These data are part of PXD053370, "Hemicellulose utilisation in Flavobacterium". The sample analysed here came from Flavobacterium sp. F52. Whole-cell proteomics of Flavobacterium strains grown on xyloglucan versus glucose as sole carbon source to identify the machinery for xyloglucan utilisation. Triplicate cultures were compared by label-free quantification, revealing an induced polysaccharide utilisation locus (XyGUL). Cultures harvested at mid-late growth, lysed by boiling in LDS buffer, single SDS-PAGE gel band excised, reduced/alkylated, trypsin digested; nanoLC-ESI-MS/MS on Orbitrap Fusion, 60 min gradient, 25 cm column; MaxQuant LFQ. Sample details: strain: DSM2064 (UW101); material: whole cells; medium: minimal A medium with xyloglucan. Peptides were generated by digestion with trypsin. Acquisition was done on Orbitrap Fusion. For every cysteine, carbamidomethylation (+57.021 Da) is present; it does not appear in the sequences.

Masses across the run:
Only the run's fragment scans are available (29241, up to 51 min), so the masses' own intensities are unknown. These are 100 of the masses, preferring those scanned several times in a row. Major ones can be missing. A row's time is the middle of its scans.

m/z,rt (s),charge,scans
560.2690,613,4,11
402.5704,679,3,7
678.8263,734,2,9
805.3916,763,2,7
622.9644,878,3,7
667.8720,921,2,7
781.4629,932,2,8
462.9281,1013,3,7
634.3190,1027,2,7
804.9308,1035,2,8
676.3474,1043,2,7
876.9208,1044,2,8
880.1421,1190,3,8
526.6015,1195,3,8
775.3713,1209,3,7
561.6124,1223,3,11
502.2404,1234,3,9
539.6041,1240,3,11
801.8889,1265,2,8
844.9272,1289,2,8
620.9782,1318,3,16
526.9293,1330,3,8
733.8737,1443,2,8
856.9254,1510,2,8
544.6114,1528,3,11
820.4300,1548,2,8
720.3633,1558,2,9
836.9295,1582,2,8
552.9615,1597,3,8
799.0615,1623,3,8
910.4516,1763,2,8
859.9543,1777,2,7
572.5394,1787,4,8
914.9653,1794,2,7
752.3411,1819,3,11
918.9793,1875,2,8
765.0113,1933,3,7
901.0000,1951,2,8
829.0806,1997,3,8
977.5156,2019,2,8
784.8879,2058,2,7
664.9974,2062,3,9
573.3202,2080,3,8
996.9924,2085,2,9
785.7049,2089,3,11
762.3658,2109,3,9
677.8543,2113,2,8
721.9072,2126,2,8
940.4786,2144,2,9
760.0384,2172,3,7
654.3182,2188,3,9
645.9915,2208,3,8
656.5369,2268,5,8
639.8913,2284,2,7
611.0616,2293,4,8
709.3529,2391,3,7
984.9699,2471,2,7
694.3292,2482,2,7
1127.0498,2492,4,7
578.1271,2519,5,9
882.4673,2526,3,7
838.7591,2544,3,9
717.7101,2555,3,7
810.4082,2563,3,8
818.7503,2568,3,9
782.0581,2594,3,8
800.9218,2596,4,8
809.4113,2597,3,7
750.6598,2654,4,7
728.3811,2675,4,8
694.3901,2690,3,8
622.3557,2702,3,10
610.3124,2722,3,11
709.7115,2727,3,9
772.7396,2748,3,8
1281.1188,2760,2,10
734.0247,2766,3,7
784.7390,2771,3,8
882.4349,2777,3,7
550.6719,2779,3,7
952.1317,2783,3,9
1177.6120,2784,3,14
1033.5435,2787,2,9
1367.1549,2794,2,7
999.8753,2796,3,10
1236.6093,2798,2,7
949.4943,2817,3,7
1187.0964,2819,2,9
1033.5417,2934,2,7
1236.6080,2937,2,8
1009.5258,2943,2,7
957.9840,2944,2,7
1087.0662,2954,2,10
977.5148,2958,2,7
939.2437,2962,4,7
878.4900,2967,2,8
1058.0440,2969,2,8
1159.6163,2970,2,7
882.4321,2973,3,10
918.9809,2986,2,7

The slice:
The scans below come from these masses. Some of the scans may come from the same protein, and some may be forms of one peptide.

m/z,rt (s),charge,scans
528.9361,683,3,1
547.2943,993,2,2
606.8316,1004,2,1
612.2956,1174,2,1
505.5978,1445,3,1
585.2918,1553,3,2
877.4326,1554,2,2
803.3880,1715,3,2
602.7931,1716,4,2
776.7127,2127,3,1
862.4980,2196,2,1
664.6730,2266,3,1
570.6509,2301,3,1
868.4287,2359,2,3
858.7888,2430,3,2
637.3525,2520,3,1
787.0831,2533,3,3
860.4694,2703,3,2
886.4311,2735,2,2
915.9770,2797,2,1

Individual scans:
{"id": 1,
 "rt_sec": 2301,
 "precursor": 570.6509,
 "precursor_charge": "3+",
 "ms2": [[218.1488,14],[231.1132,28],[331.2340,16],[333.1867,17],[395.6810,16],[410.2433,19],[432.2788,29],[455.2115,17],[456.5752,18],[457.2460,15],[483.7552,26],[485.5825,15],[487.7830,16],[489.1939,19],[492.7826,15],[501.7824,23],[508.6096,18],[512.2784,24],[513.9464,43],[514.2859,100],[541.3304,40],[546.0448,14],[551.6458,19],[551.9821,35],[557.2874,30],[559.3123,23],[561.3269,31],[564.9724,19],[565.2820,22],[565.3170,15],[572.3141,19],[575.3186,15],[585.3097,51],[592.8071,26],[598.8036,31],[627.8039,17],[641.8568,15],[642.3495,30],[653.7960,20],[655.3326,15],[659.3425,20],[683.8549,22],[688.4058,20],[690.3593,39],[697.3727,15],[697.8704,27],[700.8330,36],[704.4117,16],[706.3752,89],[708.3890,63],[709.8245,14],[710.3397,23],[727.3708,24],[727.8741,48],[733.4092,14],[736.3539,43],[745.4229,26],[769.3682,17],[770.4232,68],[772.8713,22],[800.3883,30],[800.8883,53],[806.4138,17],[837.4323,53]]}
Top candidate: GLKEIFGKEFETIAK (very strong, 99%)
Explained peaks:
218.1488 y2
331.2340 y3
410.2433 b4-H2O
432.2788 y4
492.7826 b9-H2O++
501.7824 b9++
541.3304 b5
551.6458 y14+++
551.9821 y14+++ iso1
561.3269 y5
564.9724 parent-NH3+++
575.3186 b10++
585.3097 y10++
641.8568 y11++
688.4058 b6
690.3593 b12++
697.3727 y12-H2O++
697.8704 y12-NH3++
706.3752 y12++
708.3890 y6
745.4229 b7
770.4232 y13++
837.4323 y7

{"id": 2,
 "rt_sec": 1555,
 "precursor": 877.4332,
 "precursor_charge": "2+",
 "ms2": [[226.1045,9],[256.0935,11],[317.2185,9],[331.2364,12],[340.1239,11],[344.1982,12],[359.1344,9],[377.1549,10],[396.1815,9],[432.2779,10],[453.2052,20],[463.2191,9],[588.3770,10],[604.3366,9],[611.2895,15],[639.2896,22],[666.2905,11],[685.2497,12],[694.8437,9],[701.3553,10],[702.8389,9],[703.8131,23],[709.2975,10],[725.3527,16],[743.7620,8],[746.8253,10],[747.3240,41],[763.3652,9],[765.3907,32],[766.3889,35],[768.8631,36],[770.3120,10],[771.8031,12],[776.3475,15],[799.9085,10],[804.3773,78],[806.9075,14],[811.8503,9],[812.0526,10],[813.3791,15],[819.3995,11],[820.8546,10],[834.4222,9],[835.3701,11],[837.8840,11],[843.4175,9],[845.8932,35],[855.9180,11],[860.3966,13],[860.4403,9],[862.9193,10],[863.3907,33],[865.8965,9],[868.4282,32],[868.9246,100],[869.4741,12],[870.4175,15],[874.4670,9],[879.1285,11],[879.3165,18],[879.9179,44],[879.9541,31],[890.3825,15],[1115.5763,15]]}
Top candidate: SHDLWHNEFKELAK (very strong, 99%)
Explained peaks:
331.2364 y3
340.1239 b3
453.2052 b4
588.3770 y5
611.2895 a5
639.2896 b5
703.8131 b11-NH3++
765.3907 y12++
768.8631 b12++
776.3475 b6
804.3773 b13++
868.4282 parent-H2O++
868.9246 parent-NH3++
890.3825 b7
1115.5763 y9

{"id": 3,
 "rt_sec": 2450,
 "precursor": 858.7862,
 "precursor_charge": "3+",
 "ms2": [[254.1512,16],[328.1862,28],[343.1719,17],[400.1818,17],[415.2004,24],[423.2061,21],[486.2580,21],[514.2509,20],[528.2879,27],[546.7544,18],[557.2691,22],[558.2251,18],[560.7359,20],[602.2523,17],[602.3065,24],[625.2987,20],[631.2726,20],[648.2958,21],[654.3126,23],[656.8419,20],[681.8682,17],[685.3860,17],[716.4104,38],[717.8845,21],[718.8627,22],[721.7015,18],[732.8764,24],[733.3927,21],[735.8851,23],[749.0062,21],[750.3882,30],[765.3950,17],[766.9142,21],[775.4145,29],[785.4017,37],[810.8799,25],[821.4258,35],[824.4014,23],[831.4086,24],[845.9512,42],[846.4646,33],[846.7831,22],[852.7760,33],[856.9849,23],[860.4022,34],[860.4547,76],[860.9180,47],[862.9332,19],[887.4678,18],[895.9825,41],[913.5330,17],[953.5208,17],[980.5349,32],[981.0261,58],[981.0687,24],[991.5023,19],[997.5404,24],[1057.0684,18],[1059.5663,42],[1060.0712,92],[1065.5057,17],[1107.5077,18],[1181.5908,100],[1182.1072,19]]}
Top candidate: LVDEGTGIVLNTHN(deam)IPYGSSIFVK (weak, 60%); or LVDEGTGIVLN(deam)THNIPYGSSIFVK (very weak, 25%)
Too few site-determining ions to place the modification firmly.
Explained peaks under the best match:
328.1862 b3
486.2580 a5
514.2509 b5
654.3126 b7-H2O
681.8682 y12++
732.8764 b14++
785.4017 b8
845.9512 y15++
852.7760 parent-H2O+++
980.5349 y18++
991.5023 b19++
997.5404 b10
1059.5663 y20++
1060.0712 y20++ iso1
1181.5908 y22++

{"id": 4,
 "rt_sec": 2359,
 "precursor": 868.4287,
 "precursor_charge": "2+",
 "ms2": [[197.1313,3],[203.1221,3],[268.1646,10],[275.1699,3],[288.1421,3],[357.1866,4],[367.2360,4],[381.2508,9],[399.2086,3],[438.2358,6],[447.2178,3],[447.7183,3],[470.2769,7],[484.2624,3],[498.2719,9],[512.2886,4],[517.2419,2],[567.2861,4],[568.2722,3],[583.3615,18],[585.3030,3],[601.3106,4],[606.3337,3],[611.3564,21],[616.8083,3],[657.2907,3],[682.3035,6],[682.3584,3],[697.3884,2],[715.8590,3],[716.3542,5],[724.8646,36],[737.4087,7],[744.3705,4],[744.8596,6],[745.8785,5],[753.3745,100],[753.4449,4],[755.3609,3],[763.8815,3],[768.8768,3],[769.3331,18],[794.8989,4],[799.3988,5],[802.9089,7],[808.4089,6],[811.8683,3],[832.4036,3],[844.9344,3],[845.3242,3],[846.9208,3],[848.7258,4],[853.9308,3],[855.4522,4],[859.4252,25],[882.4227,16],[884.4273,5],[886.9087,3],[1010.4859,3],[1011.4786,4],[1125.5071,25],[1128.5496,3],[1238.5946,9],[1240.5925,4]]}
Top candidate: MVGPIIDQLSDEYAGK (very strong, 99%)
Explained peaks:
203.1221 a2
268.1646 int(GPI)
275.1699 y3
288.1421 b3
367.2360 int(VGPI)
381.2508 int(GPII)
438.2358 y4
470.2769 a5
498.2719 b5
567.2861 y5
583.3615 a6
611.3564 b6
682.3035 y6
715.8590 y13-H2O++
716.3542 y13-NH3++
724.8646 y13++
744.3705 y14-H2O++
744.8596 y14-NH3++
753.3745 y14++
769.3331 y7
802.9089 y15++
859.4252 parent-H2O++
882.4227 y8
1010.4859 y9
1125.5071 y10
1238.5946 y11

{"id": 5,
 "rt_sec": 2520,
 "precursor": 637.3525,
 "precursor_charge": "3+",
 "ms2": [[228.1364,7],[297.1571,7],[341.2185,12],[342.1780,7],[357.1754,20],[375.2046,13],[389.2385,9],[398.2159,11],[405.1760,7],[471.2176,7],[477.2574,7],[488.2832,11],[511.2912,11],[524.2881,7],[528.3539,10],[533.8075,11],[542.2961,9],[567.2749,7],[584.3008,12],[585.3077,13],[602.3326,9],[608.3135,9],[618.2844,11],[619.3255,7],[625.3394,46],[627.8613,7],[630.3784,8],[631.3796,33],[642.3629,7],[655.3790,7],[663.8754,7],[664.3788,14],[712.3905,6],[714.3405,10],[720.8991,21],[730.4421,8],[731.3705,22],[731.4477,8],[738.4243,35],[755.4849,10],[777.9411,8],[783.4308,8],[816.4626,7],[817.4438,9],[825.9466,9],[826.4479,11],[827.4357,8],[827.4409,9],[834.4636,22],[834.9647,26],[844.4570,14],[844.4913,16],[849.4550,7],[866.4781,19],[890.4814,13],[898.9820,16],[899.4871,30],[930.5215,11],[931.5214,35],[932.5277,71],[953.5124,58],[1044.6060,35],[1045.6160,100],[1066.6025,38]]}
Top candidate: IENINFLLSQINLNHK (very strong, 99%)
Explained peaks:
342.1780 int(NIN)
357.1754 b3
375.2046 int(INF)
398.2159 y3
471.2176 int(ENIN)
477.2574 y8++
488.2832 int(INFL)
511.2912 y4
533.8075 y9++
567.2749 b5-NH3
584.3008 b5
608.3135 y5-NH3
625.3394 y5
663.8754 y11++
712.3905 y12-NH3++
714.3405 b6-NH3
720.8991 y12++
731.3705 b6
738.4243 y6
816.4626 a7
825.9466 y14-NH3++
826.4479 b7-H2O
827.4357 b7-NH3
834.4636 y14++
834.9647 y14++ iso1
844.4570 b7
849.4550 y7-NH3
866.4781 y7
890.4814 y15-NH3++
898.9820 y15++
899.4871 y15++ iso1
953.5124 y8
1066.6025 y9
Likely co-fragmented peptide: NILSNVGALLEK, 2+, precursor 635.87. Ions: b3 341.2185, y3 389.2385, y6 630.3784, y9 930.5215

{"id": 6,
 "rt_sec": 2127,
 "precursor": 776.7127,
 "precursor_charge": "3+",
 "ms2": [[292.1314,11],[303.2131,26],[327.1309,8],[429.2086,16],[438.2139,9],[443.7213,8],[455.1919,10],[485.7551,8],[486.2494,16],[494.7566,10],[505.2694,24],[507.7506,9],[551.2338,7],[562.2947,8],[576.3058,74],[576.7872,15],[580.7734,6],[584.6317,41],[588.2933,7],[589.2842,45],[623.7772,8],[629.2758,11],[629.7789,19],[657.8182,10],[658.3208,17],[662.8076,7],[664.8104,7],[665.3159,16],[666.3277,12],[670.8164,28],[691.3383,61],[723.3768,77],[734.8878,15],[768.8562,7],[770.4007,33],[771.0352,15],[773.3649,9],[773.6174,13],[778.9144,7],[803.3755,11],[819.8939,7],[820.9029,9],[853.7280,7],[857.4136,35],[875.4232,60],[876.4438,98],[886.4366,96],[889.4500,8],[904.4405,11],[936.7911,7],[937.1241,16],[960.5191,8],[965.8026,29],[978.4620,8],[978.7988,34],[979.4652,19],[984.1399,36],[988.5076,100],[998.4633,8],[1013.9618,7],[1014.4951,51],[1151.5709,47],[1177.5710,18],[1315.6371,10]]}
Top candidate: RIEYEPSIYYQYFASDKR (very strong, 99%)
Explained peaks:
303.2131 y2
327.1309 int(YY)
429.2086 b7-H2O++
438.2139 b7++
443.7213 y7++
455.1919 int(YYQ)
485.7551 b8-H2O++
486.2494 b8-NH3++
494.7566 b8++
505.2694 y4
507.7506 y8++
562.2947 b4
576.3058 y5
580.7734 y9-NH3++
589.2842 y9++
657.8182 b10++
670.8164 y10++
691.3383 b5
723.3768 y6
771.0352 parent-NH3+++
803.3755 b12++
857.4136 b7-H2O
875.4232 b7
886.4366 y7
988.5076 b8
1014.4951 y8
1151.5709 b9
1177.5710 y9

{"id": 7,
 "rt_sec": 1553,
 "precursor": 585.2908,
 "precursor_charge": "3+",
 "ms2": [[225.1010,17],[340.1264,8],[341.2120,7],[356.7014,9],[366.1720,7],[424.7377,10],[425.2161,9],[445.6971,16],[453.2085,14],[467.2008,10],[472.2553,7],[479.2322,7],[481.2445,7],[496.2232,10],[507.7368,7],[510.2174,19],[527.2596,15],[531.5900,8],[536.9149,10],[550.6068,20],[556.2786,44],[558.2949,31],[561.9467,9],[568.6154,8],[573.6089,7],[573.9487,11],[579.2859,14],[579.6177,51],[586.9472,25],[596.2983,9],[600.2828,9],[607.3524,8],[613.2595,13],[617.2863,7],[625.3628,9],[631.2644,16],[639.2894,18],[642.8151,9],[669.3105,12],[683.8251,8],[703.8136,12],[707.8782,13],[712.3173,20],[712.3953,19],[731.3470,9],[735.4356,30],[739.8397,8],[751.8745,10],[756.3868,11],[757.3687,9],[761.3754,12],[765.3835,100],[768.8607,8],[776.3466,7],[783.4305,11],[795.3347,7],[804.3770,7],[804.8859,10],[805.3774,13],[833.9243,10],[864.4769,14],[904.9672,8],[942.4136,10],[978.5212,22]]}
The same neutral mass as scan 2, in a different charge state and at about the same time. Recurring here: scan 2's b3, b4, b5, b6, b12++, b13++ and y12++.
Top candidate: SHDLWHNEFKELAK (very strong, 99%)
Explained peaks:
225.1010 b2
340.1264 b3
425.2161 a4
445.6971 b7++
453.2085 b4
472.2553 y11+++
481.2445 y8-NH3++
510.2174 b8++
556.2786 y13+++
558.2949 y9++
579.2859 parent-H2O+++
579.6177 parent-NH3+++
639.2894 b5
642.8151 y10-NH3++
703.8136 b11-NH3++
707.8782 y11++
712.3173 b11++
735.4356 y6
756.3868 y12-H2O++
765.3835 y12++
768.8607 b12++
776.3466 b6
804.3770 b13++
804.8859 b13++ iso1
833.9243 y13++
864.4769 y7
978.5212 y8

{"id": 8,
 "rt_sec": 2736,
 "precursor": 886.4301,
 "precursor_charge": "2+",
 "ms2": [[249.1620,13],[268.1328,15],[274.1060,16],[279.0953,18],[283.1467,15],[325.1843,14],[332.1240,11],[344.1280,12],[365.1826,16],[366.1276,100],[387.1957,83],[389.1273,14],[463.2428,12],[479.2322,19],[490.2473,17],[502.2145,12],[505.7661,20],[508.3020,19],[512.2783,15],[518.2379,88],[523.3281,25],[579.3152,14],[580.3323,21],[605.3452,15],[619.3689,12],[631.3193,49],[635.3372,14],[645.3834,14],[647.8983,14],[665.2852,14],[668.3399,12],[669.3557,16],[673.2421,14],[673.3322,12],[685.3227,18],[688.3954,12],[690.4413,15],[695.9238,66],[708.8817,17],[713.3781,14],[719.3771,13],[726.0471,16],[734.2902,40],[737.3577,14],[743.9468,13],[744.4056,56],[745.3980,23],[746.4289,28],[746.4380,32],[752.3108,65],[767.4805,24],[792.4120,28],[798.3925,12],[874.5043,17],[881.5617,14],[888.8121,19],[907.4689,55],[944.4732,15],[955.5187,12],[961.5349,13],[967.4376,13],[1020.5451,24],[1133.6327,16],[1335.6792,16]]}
Top candidate: SYDASDLIYLIMPDR (very strong, 99%)
Explained peaks:
279.0953 int(YD)
344.1280 int(MPD)
366.1276 b3
387.1957 y3
389.1273 int(DASD)
518.2379 y4
631.3193 y5
668.3399 y11++
734.2902 b7-H2O
744.4056 y6
752.3108 b7
907.4689 y7
1020.5451 y8
1133.6327 y9
1335.6792 y11

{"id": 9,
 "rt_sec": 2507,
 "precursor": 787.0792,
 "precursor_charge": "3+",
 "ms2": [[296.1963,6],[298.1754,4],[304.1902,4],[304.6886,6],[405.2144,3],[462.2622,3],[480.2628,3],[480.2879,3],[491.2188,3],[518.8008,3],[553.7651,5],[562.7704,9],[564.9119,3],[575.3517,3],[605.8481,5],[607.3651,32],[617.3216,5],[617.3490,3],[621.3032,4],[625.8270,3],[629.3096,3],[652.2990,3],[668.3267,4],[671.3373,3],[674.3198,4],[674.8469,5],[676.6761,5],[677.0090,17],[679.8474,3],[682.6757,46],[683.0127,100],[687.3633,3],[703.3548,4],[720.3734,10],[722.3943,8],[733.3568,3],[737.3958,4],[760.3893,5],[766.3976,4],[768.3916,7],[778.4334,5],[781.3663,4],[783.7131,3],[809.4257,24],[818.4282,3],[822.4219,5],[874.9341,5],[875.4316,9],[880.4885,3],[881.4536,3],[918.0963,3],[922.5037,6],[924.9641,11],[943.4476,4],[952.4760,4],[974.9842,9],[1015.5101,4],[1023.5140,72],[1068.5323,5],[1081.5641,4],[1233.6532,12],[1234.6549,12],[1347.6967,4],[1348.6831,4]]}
Top candidate: unassigned

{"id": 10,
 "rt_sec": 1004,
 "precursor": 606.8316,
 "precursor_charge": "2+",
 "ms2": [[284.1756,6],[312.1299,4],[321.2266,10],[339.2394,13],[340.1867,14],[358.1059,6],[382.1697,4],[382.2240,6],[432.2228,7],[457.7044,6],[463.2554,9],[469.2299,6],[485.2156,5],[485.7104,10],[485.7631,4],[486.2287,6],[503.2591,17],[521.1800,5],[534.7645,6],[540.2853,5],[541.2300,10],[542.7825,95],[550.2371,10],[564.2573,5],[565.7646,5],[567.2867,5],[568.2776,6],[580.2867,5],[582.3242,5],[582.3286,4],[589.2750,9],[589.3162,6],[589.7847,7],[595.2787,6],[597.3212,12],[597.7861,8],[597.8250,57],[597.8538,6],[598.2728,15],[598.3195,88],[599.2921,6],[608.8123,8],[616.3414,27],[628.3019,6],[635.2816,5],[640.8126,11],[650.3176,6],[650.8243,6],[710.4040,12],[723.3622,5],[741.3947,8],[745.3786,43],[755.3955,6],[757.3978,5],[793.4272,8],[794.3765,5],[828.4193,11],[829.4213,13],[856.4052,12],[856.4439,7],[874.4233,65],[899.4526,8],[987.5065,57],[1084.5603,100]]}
Top candidate: KPLEELAQER (very strong, 99%)
Explained peaks:
321.2266 b3-H2O
339.2394 b3
340.1867 int(PLE)
382.2240 b7-H2O++
432.2228 y3
469.2299 int(PLEE)
486.2287 y4-NH3
503.2591 y4
542.7825 y9++
580.2867 b5-NH3
597.3212 b5
597.8250 parent-H2O++
598.3195 parent-NH3++
616.3414 y5
710.4040 b6
745.3786 y6
856.4052 y7-H2O
874.4233 y7
987.5065 y8
1084.5603 y9

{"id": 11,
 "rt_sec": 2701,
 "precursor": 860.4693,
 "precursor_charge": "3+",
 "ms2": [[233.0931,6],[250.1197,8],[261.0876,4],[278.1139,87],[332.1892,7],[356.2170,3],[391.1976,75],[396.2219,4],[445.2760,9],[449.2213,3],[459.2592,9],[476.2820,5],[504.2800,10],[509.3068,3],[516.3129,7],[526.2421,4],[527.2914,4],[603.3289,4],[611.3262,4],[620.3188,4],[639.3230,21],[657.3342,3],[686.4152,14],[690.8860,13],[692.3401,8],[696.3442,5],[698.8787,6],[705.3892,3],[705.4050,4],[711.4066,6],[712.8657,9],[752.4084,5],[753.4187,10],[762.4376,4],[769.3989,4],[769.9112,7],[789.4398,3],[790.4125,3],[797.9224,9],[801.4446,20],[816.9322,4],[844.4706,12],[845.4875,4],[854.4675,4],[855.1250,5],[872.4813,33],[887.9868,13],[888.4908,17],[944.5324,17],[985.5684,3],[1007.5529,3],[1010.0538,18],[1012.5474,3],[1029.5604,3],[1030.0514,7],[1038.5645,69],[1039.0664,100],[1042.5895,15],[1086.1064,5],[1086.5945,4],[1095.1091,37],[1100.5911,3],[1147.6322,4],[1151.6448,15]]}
Top candidate: YNIIGMISHLGPQLGIADGIALANK (very strong, 99%)
Explained peaks:
250.1197 a2
261.0876 b2-NH3
278.1139 b2
332.1892 y3
391.1976 b3
396.2219 int(LGPQ)
445.2760 y4
476.2820 a4
504.2800 b4
509.3068 int(PQLGI)
516.3129 y5
686.4152 y7
690.8860 y14++
692.3401 b6
712.8657 b13++
769.3989 b14++
797.9224 b15++
801.4446 y8
844.4706 y17++
854.4675 b16++
872.4813 y9
887.9868 y18++
888.4908 y18++ iso1
944.5324 y19++
985.5684 y10
1010.0538 y20++
1029.5604 y21-H2O++
1030.0514 y21-NH3++
1038.5645 y21++
1039.0664 y21++ iso1
1042.5895 y11
1086.1064 y22-H2O++
1086.5945 y22-NH3++
1095.1091 y22++
1151.6448 y23++

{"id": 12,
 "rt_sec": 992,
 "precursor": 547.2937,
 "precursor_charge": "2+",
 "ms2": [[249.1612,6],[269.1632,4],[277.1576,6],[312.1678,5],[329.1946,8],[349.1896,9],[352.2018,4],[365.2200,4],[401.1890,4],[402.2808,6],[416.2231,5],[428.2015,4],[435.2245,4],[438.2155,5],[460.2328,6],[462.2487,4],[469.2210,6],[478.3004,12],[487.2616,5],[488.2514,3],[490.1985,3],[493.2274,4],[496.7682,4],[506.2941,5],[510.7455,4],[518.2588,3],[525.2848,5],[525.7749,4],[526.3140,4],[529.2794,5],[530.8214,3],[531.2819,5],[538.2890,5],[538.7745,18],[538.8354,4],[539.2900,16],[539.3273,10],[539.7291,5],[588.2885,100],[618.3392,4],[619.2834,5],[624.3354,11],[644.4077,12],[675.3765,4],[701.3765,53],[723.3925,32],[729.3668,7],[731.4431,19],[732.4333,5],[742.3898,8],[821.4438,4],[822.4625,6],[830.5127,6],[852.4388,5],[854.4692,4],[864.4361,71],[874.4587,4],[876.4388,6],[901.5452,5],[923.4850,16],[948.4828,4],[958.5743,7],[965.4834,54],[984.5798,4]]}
Top candidate: KTYIGAMPGR (very strong, 99%)
Explained peaks:
312.1678 y3-NH3
329.1946 y3
365.2200 a3
435.2245 int(TYIG)
460.2328 y4
478.3004 a4
506.2941 b4
538.2890 parent-H2O++
538.7745 parent-NH3++
588.2885 y6
701.3765 y7
864.4361 y8
965.4834 y9

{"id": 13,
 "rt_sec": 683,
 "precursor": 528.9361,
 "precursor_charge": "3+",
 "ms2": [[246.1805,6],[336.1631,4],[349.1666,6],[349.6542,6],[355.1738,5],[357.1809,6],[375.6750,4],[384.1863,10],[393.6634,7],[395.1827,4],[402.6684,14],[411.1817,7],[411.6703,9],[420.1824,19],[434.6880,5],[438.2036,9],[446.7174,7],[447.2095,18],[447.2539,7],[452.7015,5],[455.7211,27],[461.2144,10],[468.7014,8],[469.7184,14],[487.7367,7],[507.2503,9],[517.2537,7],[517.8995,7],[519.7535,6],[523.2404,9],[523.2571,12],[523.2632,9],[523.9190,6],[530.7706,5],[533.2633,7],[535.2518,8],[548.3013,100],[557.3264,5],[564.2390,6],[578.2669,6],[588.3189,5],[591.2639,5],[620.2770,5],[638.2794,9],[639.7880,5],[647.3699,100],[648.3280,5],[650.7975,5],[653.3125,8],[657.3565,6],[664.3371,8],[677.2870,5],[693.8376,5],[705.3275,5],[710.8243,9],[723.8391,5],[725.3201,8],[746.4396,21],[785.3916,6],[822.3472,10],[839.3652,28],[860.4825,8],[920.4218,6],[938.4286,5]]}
Top candidate: EKHNESNVVTNSVK (very strong, 99%)
Explained peaks:
246.1805 y2
411.1817 b7-H2O++
411.6703 b7-NH3++
420.1824 b7++
447.2539 y4
469.7184 b8++
523.2632 parent-NH3+++
548.3013 y5
620.2770 b5-H2O
638.2794 b5
647.3699 y6
664.3371 y12++
725.3201 b6
746.4396 y7
839.3652 b7
860.4825 y8
920.4218 b8-H2O
938.4286 b8

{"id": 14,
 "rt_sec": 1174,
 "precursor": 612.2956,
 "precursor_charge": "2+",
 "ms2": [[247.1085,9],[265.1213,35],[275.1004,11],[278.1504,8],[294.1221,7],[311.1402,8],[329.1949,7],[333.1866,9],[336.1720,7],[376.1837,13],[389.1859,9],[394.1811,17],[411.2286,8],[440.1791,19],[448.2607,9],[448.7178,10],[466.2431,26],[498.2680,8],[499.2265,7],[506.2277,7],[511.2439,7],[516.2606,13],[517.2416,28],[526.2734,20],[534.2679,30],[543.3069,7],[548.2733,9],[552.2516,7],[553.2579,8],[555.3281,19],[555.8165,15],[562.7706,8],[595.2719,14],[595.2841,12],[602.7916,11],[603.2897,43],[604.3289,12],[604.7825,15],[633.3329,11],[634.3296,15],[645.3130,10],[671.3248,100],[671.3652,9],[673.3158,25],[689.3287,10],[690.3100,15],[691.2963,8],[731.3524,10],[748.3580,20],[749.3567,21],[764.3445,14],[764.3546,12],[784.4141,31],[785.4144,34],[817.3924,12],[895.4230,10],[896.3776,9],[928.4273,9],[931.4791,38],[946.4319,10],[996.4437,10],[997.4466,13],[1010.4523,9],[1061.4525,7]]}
Top candidate: EYFLHQQMK (very strong, 99%)
Explained peaks:
265.1213 a2
275.1004 b2-H2O
278.1504 y2
311.1402 int(YF)
336.1720 y5++
389.1859 y3-NH3
394.1811 int(HQQ)
440.1791 b3
466.2431 y7++
516.2606 y4-H2O
517.2416 y4-NH3
526.2734 int(FLHQ)
534.2679 y4
553.2579 b4
603.2897 parent-H2O++
671.3248 y5
690.3100 b5
784.4141 y6
928.4273 b7-H2O
931.4791 y7
946.4319 b7

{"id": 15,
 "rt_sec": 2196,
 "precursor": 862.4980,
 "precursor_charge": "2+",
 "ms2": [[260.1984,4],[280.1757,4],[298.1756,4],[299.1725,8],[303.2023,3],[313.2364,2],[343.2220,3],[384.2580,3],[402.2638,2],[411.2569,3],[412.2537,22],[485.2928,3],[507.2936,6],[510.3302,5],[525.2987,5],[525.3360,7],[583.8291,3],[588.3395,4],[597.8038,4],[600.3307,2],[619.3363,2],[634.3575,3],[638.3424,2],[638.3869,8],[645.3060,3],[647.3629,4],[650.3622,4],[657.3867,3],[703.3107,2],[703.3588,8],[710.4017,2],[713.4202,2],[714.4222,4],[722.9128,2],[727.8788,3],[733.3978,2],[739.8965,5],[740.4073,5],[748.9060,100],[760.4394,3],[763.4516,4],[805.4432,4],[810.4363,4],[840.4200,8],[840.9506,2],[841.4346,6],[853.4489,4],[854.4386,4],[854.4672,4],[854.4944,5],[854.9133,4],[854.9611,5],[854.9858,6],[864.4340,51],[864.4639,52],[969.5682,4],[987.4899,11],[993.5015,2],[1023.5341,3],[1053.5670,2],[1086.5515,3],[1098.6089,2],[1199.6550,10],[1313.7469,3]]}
Top candidate: AQVLITEPIRDLDIK (strong, 90%)
Explained peaks:
260.1984 y2
299.1725 b3
384.2580 a4
412.2537 b4
485.2928 y8++
525.3360 b5
600.3307 y10++
713.4202 y12++
854.4944 y7-H2O
969.5682 y8
1098.6089 y9
1199.6550 y10

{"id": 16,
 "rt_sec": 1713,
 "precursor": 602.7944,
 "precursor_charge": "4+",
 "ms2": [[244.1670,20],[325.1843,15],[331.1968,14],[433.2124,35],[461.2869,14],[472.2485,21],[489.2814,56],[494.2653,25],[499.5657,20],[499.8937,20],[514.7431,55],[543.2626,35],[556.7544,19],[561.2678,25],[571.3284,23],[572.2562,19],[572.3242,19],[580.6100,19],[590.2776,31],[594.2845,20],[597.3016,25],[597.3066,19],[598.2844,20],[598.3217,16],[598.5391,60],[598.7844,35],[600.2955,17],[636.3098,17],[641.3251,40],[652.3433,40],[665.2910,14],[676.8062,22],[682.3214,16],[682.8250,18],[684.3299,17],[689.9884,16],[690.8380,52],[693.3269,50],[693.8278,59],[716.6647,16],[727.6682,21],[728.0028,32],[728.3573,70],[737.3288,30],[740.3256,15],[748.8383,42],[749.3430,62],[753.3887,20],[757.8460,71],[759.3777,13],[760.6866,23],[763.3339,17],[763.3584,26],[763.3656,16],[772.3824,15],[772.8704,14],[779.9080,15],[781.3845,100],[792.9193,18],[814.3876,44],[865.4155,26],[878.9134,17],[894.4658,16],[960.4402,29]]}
Top candidate: KVNFYEIENKDYHSFYSPK (very strong, 99%)
Explained peaks:
244.1670 y2
325.1843 b3-NH3
331.1968 y3
433.2124 y7++
461.2869 a4
472.2485 b4-NH3
489.2814 b4
494.2653 y4
514.7431 y8++
543.2626 y13+++
572.2562 y9++
598.2844 parent-H2O++++
598.5391 parent-NH3++++
598.7844 parent-NH3++++ iso1
636.3098 y10++
641.3251 y5
652.3433 b5
682.3214 b11-NH3++
682.8250 b11-NH3++ iso1
684.3299 y11-H2O++
690.8380 b11++
693.3269 y11++
693.8278 y11++ iso1
727.6682 y17+++
728.0028 y17+++ iso1
728.3573 y6
748.8383 y12-H2O++
749.3430 y12-NH3++
753.3887 a6
757.8460 y12++
760.6866 y18+++
763.3656 b6-H2O
772.3824 b12++
781.3845 b6
814.3876 y13++
865.4155 y7
878.9134 y14++
894.4658 b7
960.4402 y15++

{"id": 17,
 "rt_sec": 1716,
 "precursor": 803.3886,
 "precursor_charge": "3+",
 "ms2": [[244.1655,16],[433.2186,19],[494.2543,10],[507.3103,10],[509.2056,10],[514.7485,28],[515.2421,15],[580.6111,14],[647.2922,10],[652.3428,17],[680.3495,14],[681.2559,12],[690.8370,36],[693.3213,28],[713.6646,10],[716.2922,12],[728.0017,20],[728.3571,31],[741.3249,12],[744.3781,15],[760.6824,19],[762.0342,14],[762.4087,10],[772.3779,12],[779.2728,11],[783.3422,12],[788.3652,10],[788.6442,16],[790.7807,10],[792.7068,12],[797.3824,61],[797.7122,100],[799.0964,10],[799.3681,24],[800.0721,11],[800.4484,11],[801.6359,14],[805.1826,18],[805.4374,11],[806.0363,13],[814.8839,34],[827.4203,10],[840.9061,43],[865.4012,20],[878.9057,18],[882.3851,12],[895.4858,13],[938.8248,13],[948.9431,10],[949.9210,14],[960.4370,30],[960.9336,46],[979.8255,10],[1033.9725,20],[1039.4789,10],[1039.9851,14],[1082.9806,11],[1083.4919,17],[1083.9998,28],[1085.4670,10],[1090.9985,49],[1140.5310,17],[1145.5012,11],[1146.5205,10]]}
Same neutral mass as scan 16, in a different charge state and at about the same time. The peaks in common include scan 16's y2, y4, y6, y7++, y8++, y11++, y14++ and y15++.
Top candidate: KVNFYEIENKDYHSFYSPK (very strong, 99%)
Explained peaks:
244.1655 y2
433.2186 y7++
494.2543 y4
514.7485 y8++
652.3428 b5
690.8370 b11++
693.3213 y11++
728.3571 y6
772.3779 b12++
797.3824 parent-H2O+++
797.7122 parent-NH3+++
840.9061 b13++
878.9057 y14++
948.9431 b15-H2O++
960.4370 y15++
960.9336 y15++ iso1
1033.9725 y16++
1039.4789 b16++
1039.9851 b16++ iso1
1090.9985 y17++
1140.5310 y18++

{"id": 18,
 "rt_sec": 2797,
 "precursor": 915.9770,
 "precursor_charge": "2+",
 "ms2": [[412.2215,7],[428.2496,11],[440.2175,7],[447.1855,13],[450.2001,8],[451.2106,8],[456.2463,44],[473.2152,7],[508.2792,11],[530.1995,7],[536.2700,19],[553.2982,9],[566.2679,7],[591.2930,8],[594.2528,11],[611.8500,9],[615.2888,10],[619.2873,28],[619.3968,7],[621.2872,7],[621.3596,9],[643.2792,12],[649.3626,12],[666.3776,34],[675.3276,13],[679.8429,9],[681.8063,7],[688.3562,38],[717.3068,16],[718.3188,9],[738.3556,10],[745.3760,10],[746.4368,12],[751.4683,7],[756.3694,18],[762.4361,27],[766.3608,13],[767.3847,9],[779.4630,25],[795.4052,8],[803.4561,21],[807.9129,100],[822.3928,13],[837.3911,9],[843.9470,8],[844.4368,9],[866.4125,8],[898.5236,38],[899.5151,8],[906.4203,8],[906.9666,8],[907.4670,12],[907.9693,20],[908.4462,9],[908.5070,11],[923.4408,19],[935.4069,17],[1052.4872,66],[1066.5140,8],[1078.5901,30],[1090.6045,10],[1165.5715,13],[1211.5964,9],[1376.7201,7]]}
Top candidate: LLDNPLIETFEELER (very strong, 99%)
Explained peaks:
428.2496 a4
456.2463 b4
536.2700 b5-NH3
553.2982 b5
649.3626 b6-NH3
666.3776 b6
675.3276 y5
679.8429 y11-NH3++
688.3562 y11++
745.3760 y12++
751.4683 a7
762.4361 b7-NH3
779.4630 b7
822.3928 y6
906.4203 y7-NH3
906.9666 parent-H2O++
907.4670 parent-NH3++
907.9693 parent-NH3++ iso1
908.5070 b8
923.4408 y7
1052.4872 y8
1165.5715 y9

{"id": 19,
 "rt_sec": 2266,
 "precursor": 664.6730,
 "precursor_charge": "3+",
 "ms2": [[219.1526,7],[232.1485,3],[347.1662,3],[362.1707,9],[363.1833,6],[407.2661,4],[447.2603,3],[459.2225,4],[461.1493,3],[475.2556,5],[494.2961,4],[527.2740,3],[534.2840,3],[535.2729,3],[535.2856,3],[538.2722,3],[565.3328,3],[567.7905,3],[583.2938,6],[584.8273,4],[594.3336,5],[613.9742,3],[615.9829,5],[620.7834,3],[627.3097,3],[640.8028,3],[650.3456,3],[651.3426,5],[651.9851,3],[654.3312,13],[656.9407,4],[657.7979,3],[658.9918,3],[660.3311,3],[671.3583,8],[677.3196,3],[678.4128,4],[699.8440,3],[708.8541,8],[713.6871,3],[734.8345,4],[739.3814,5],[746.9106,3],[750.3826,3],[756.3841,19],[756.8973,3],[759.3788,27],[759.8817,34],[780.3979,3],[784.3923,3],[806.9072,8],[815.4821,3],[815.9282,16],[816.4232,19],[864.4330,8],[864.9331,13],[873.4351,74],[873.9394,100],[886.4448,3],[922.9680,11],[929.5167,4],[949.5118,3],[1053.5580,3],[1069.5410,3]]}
Top candidate: FVDLTDDEKNHLASFLK (very strong, 99%)
Explained peaks:
362.1707 b3
407.2661 y3
447.2603 a4
461.1493 int(TDDE)
475.2556 b4
494.2961 y4
565.3328 y5
584.8273 y10-H2O++
651.3426 y11++
657.7979 b11++
658.9918 parent-NH3+++
678.4128 y6
699.8440 y12-H2O++
708.8541 y12++
750.3826 y13-H2O++
759.3788 y13++
759.8817 y13++ iso1
806.9072 y14-H2O++
815.4821 y7
815.9282 y14++
816.4232 y14++ iso1
864.4330 y15-H2O++
864.9331 y15-NH3++
873.4351 y15++
873.9394 y15++ iso1
922.9680 y16++
929.5167 y8

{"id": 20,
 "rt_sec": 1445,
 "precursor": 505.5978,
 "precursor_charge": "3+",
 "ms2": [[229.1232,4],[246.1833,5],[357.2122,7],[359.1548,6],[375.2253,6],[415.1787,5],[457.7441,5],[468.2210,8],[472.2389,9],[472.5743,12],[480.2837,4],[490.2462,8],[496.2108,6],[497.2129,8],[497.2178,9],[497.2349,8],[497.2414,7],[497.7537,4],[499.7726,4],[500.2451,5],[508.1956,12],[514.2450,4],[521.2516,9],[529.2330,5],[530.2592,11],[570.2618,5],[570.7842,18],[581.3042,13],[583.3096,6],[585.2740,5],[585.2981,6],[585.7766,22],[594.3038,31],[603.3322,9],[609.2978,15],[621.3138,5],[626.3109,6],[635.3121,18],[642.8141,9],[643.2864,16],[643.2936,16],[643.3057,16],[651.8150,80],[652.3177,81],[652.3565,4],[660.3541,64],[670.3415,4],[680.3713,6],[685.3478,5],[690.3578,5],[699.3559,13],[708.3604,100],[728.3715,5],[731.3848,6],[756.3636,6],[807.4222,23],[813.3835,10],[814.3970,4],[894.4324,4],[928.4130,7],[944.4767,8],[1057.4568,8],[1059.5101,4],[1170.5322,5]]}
Top candidate: VLDKDHFGLDEVK (very strong, 99%)
Explained peaks:
246.1833 y2
357.2122 y3-H2O
359.1548 int(DKD)
375.2253 y3
415.1787 int(GLDE)
472.2389 y4-H2O
472.5743 y12+++
490.2462 y4
496.2108 int(DKDH)
521.2516 y9-H2O++
530.2592 y9++
570.7842 b10++
585.2981 y10-H2O++
594.3038 y10++
603.3322 y5
626.3109 b11-H2O++
635.3121 b11++
642.8141 y11-H2O++
643.3057 y11-NH3++
651.8150 y11++
652.3177 y11++ iso1
660.3541 y6
680.3713 a6
690.3578 b6-H2O
699.3559 y12-H2O++
708.3604 b6
807.4222 y7
894.4324 b8-H2O
944.4767 y8
1059.5101 y9

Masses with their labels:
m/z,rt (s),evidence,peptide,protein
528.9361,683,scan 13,EKHNESNVVTNSVK,-
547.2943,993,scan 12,KTYIGAMPGR,lon
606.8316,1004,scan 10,KPLEELAQER,-
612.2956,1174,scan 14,EYFLHQQMK,lon
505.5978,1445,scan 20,VLDKDHFGLDEVK,lon
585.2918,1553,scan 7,SHDLWHNEFKELAK,-
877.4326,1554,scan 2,SHDLWHNEFKELAK,-
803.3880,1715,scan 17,KVNFYEIENKDYHSFYSPK,-
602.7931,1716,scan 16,KVNFYEIENKDYHSFYSPK,-
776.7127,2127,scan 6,RIEYEPSIYYQYFASDKR,-
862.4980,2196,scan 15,AQVLITEPIRDLDIK,-
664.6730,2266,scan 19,FVDLTDDEKNHLASFLK,-
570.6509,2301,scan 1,GLKEIFGKEFETIAK,-
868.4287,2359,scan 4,MVGPIIDQLSDEYAGK,-
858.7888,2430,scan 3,LVDEGTGIVLNTHN(deam)IPYGSSIFVK (site uncertain),-
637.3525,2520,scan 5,IENINFLLSQINLNHK,-
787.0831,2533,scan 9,unassigned,-
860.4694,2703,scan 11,YNIIGMISHLGPQLGIADGIALANK,2-oxoisovalerate dehydrogenase E1 component (A0ABY0LNA9)
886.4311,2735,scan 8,SYDASDLIYLIMPDR,Glycosidase (A0ABY0L7K2)
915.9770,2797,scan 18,LLDNPLIETFEELER,-

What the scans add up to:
- Scans 12, 14 and 20: 3 peptides of Lon protease (lon, A0ABY0LMJ4, Flavobacterium anhuiense). These scans cover residues 262-270, 353-365 and 430-439 of its 817 residues.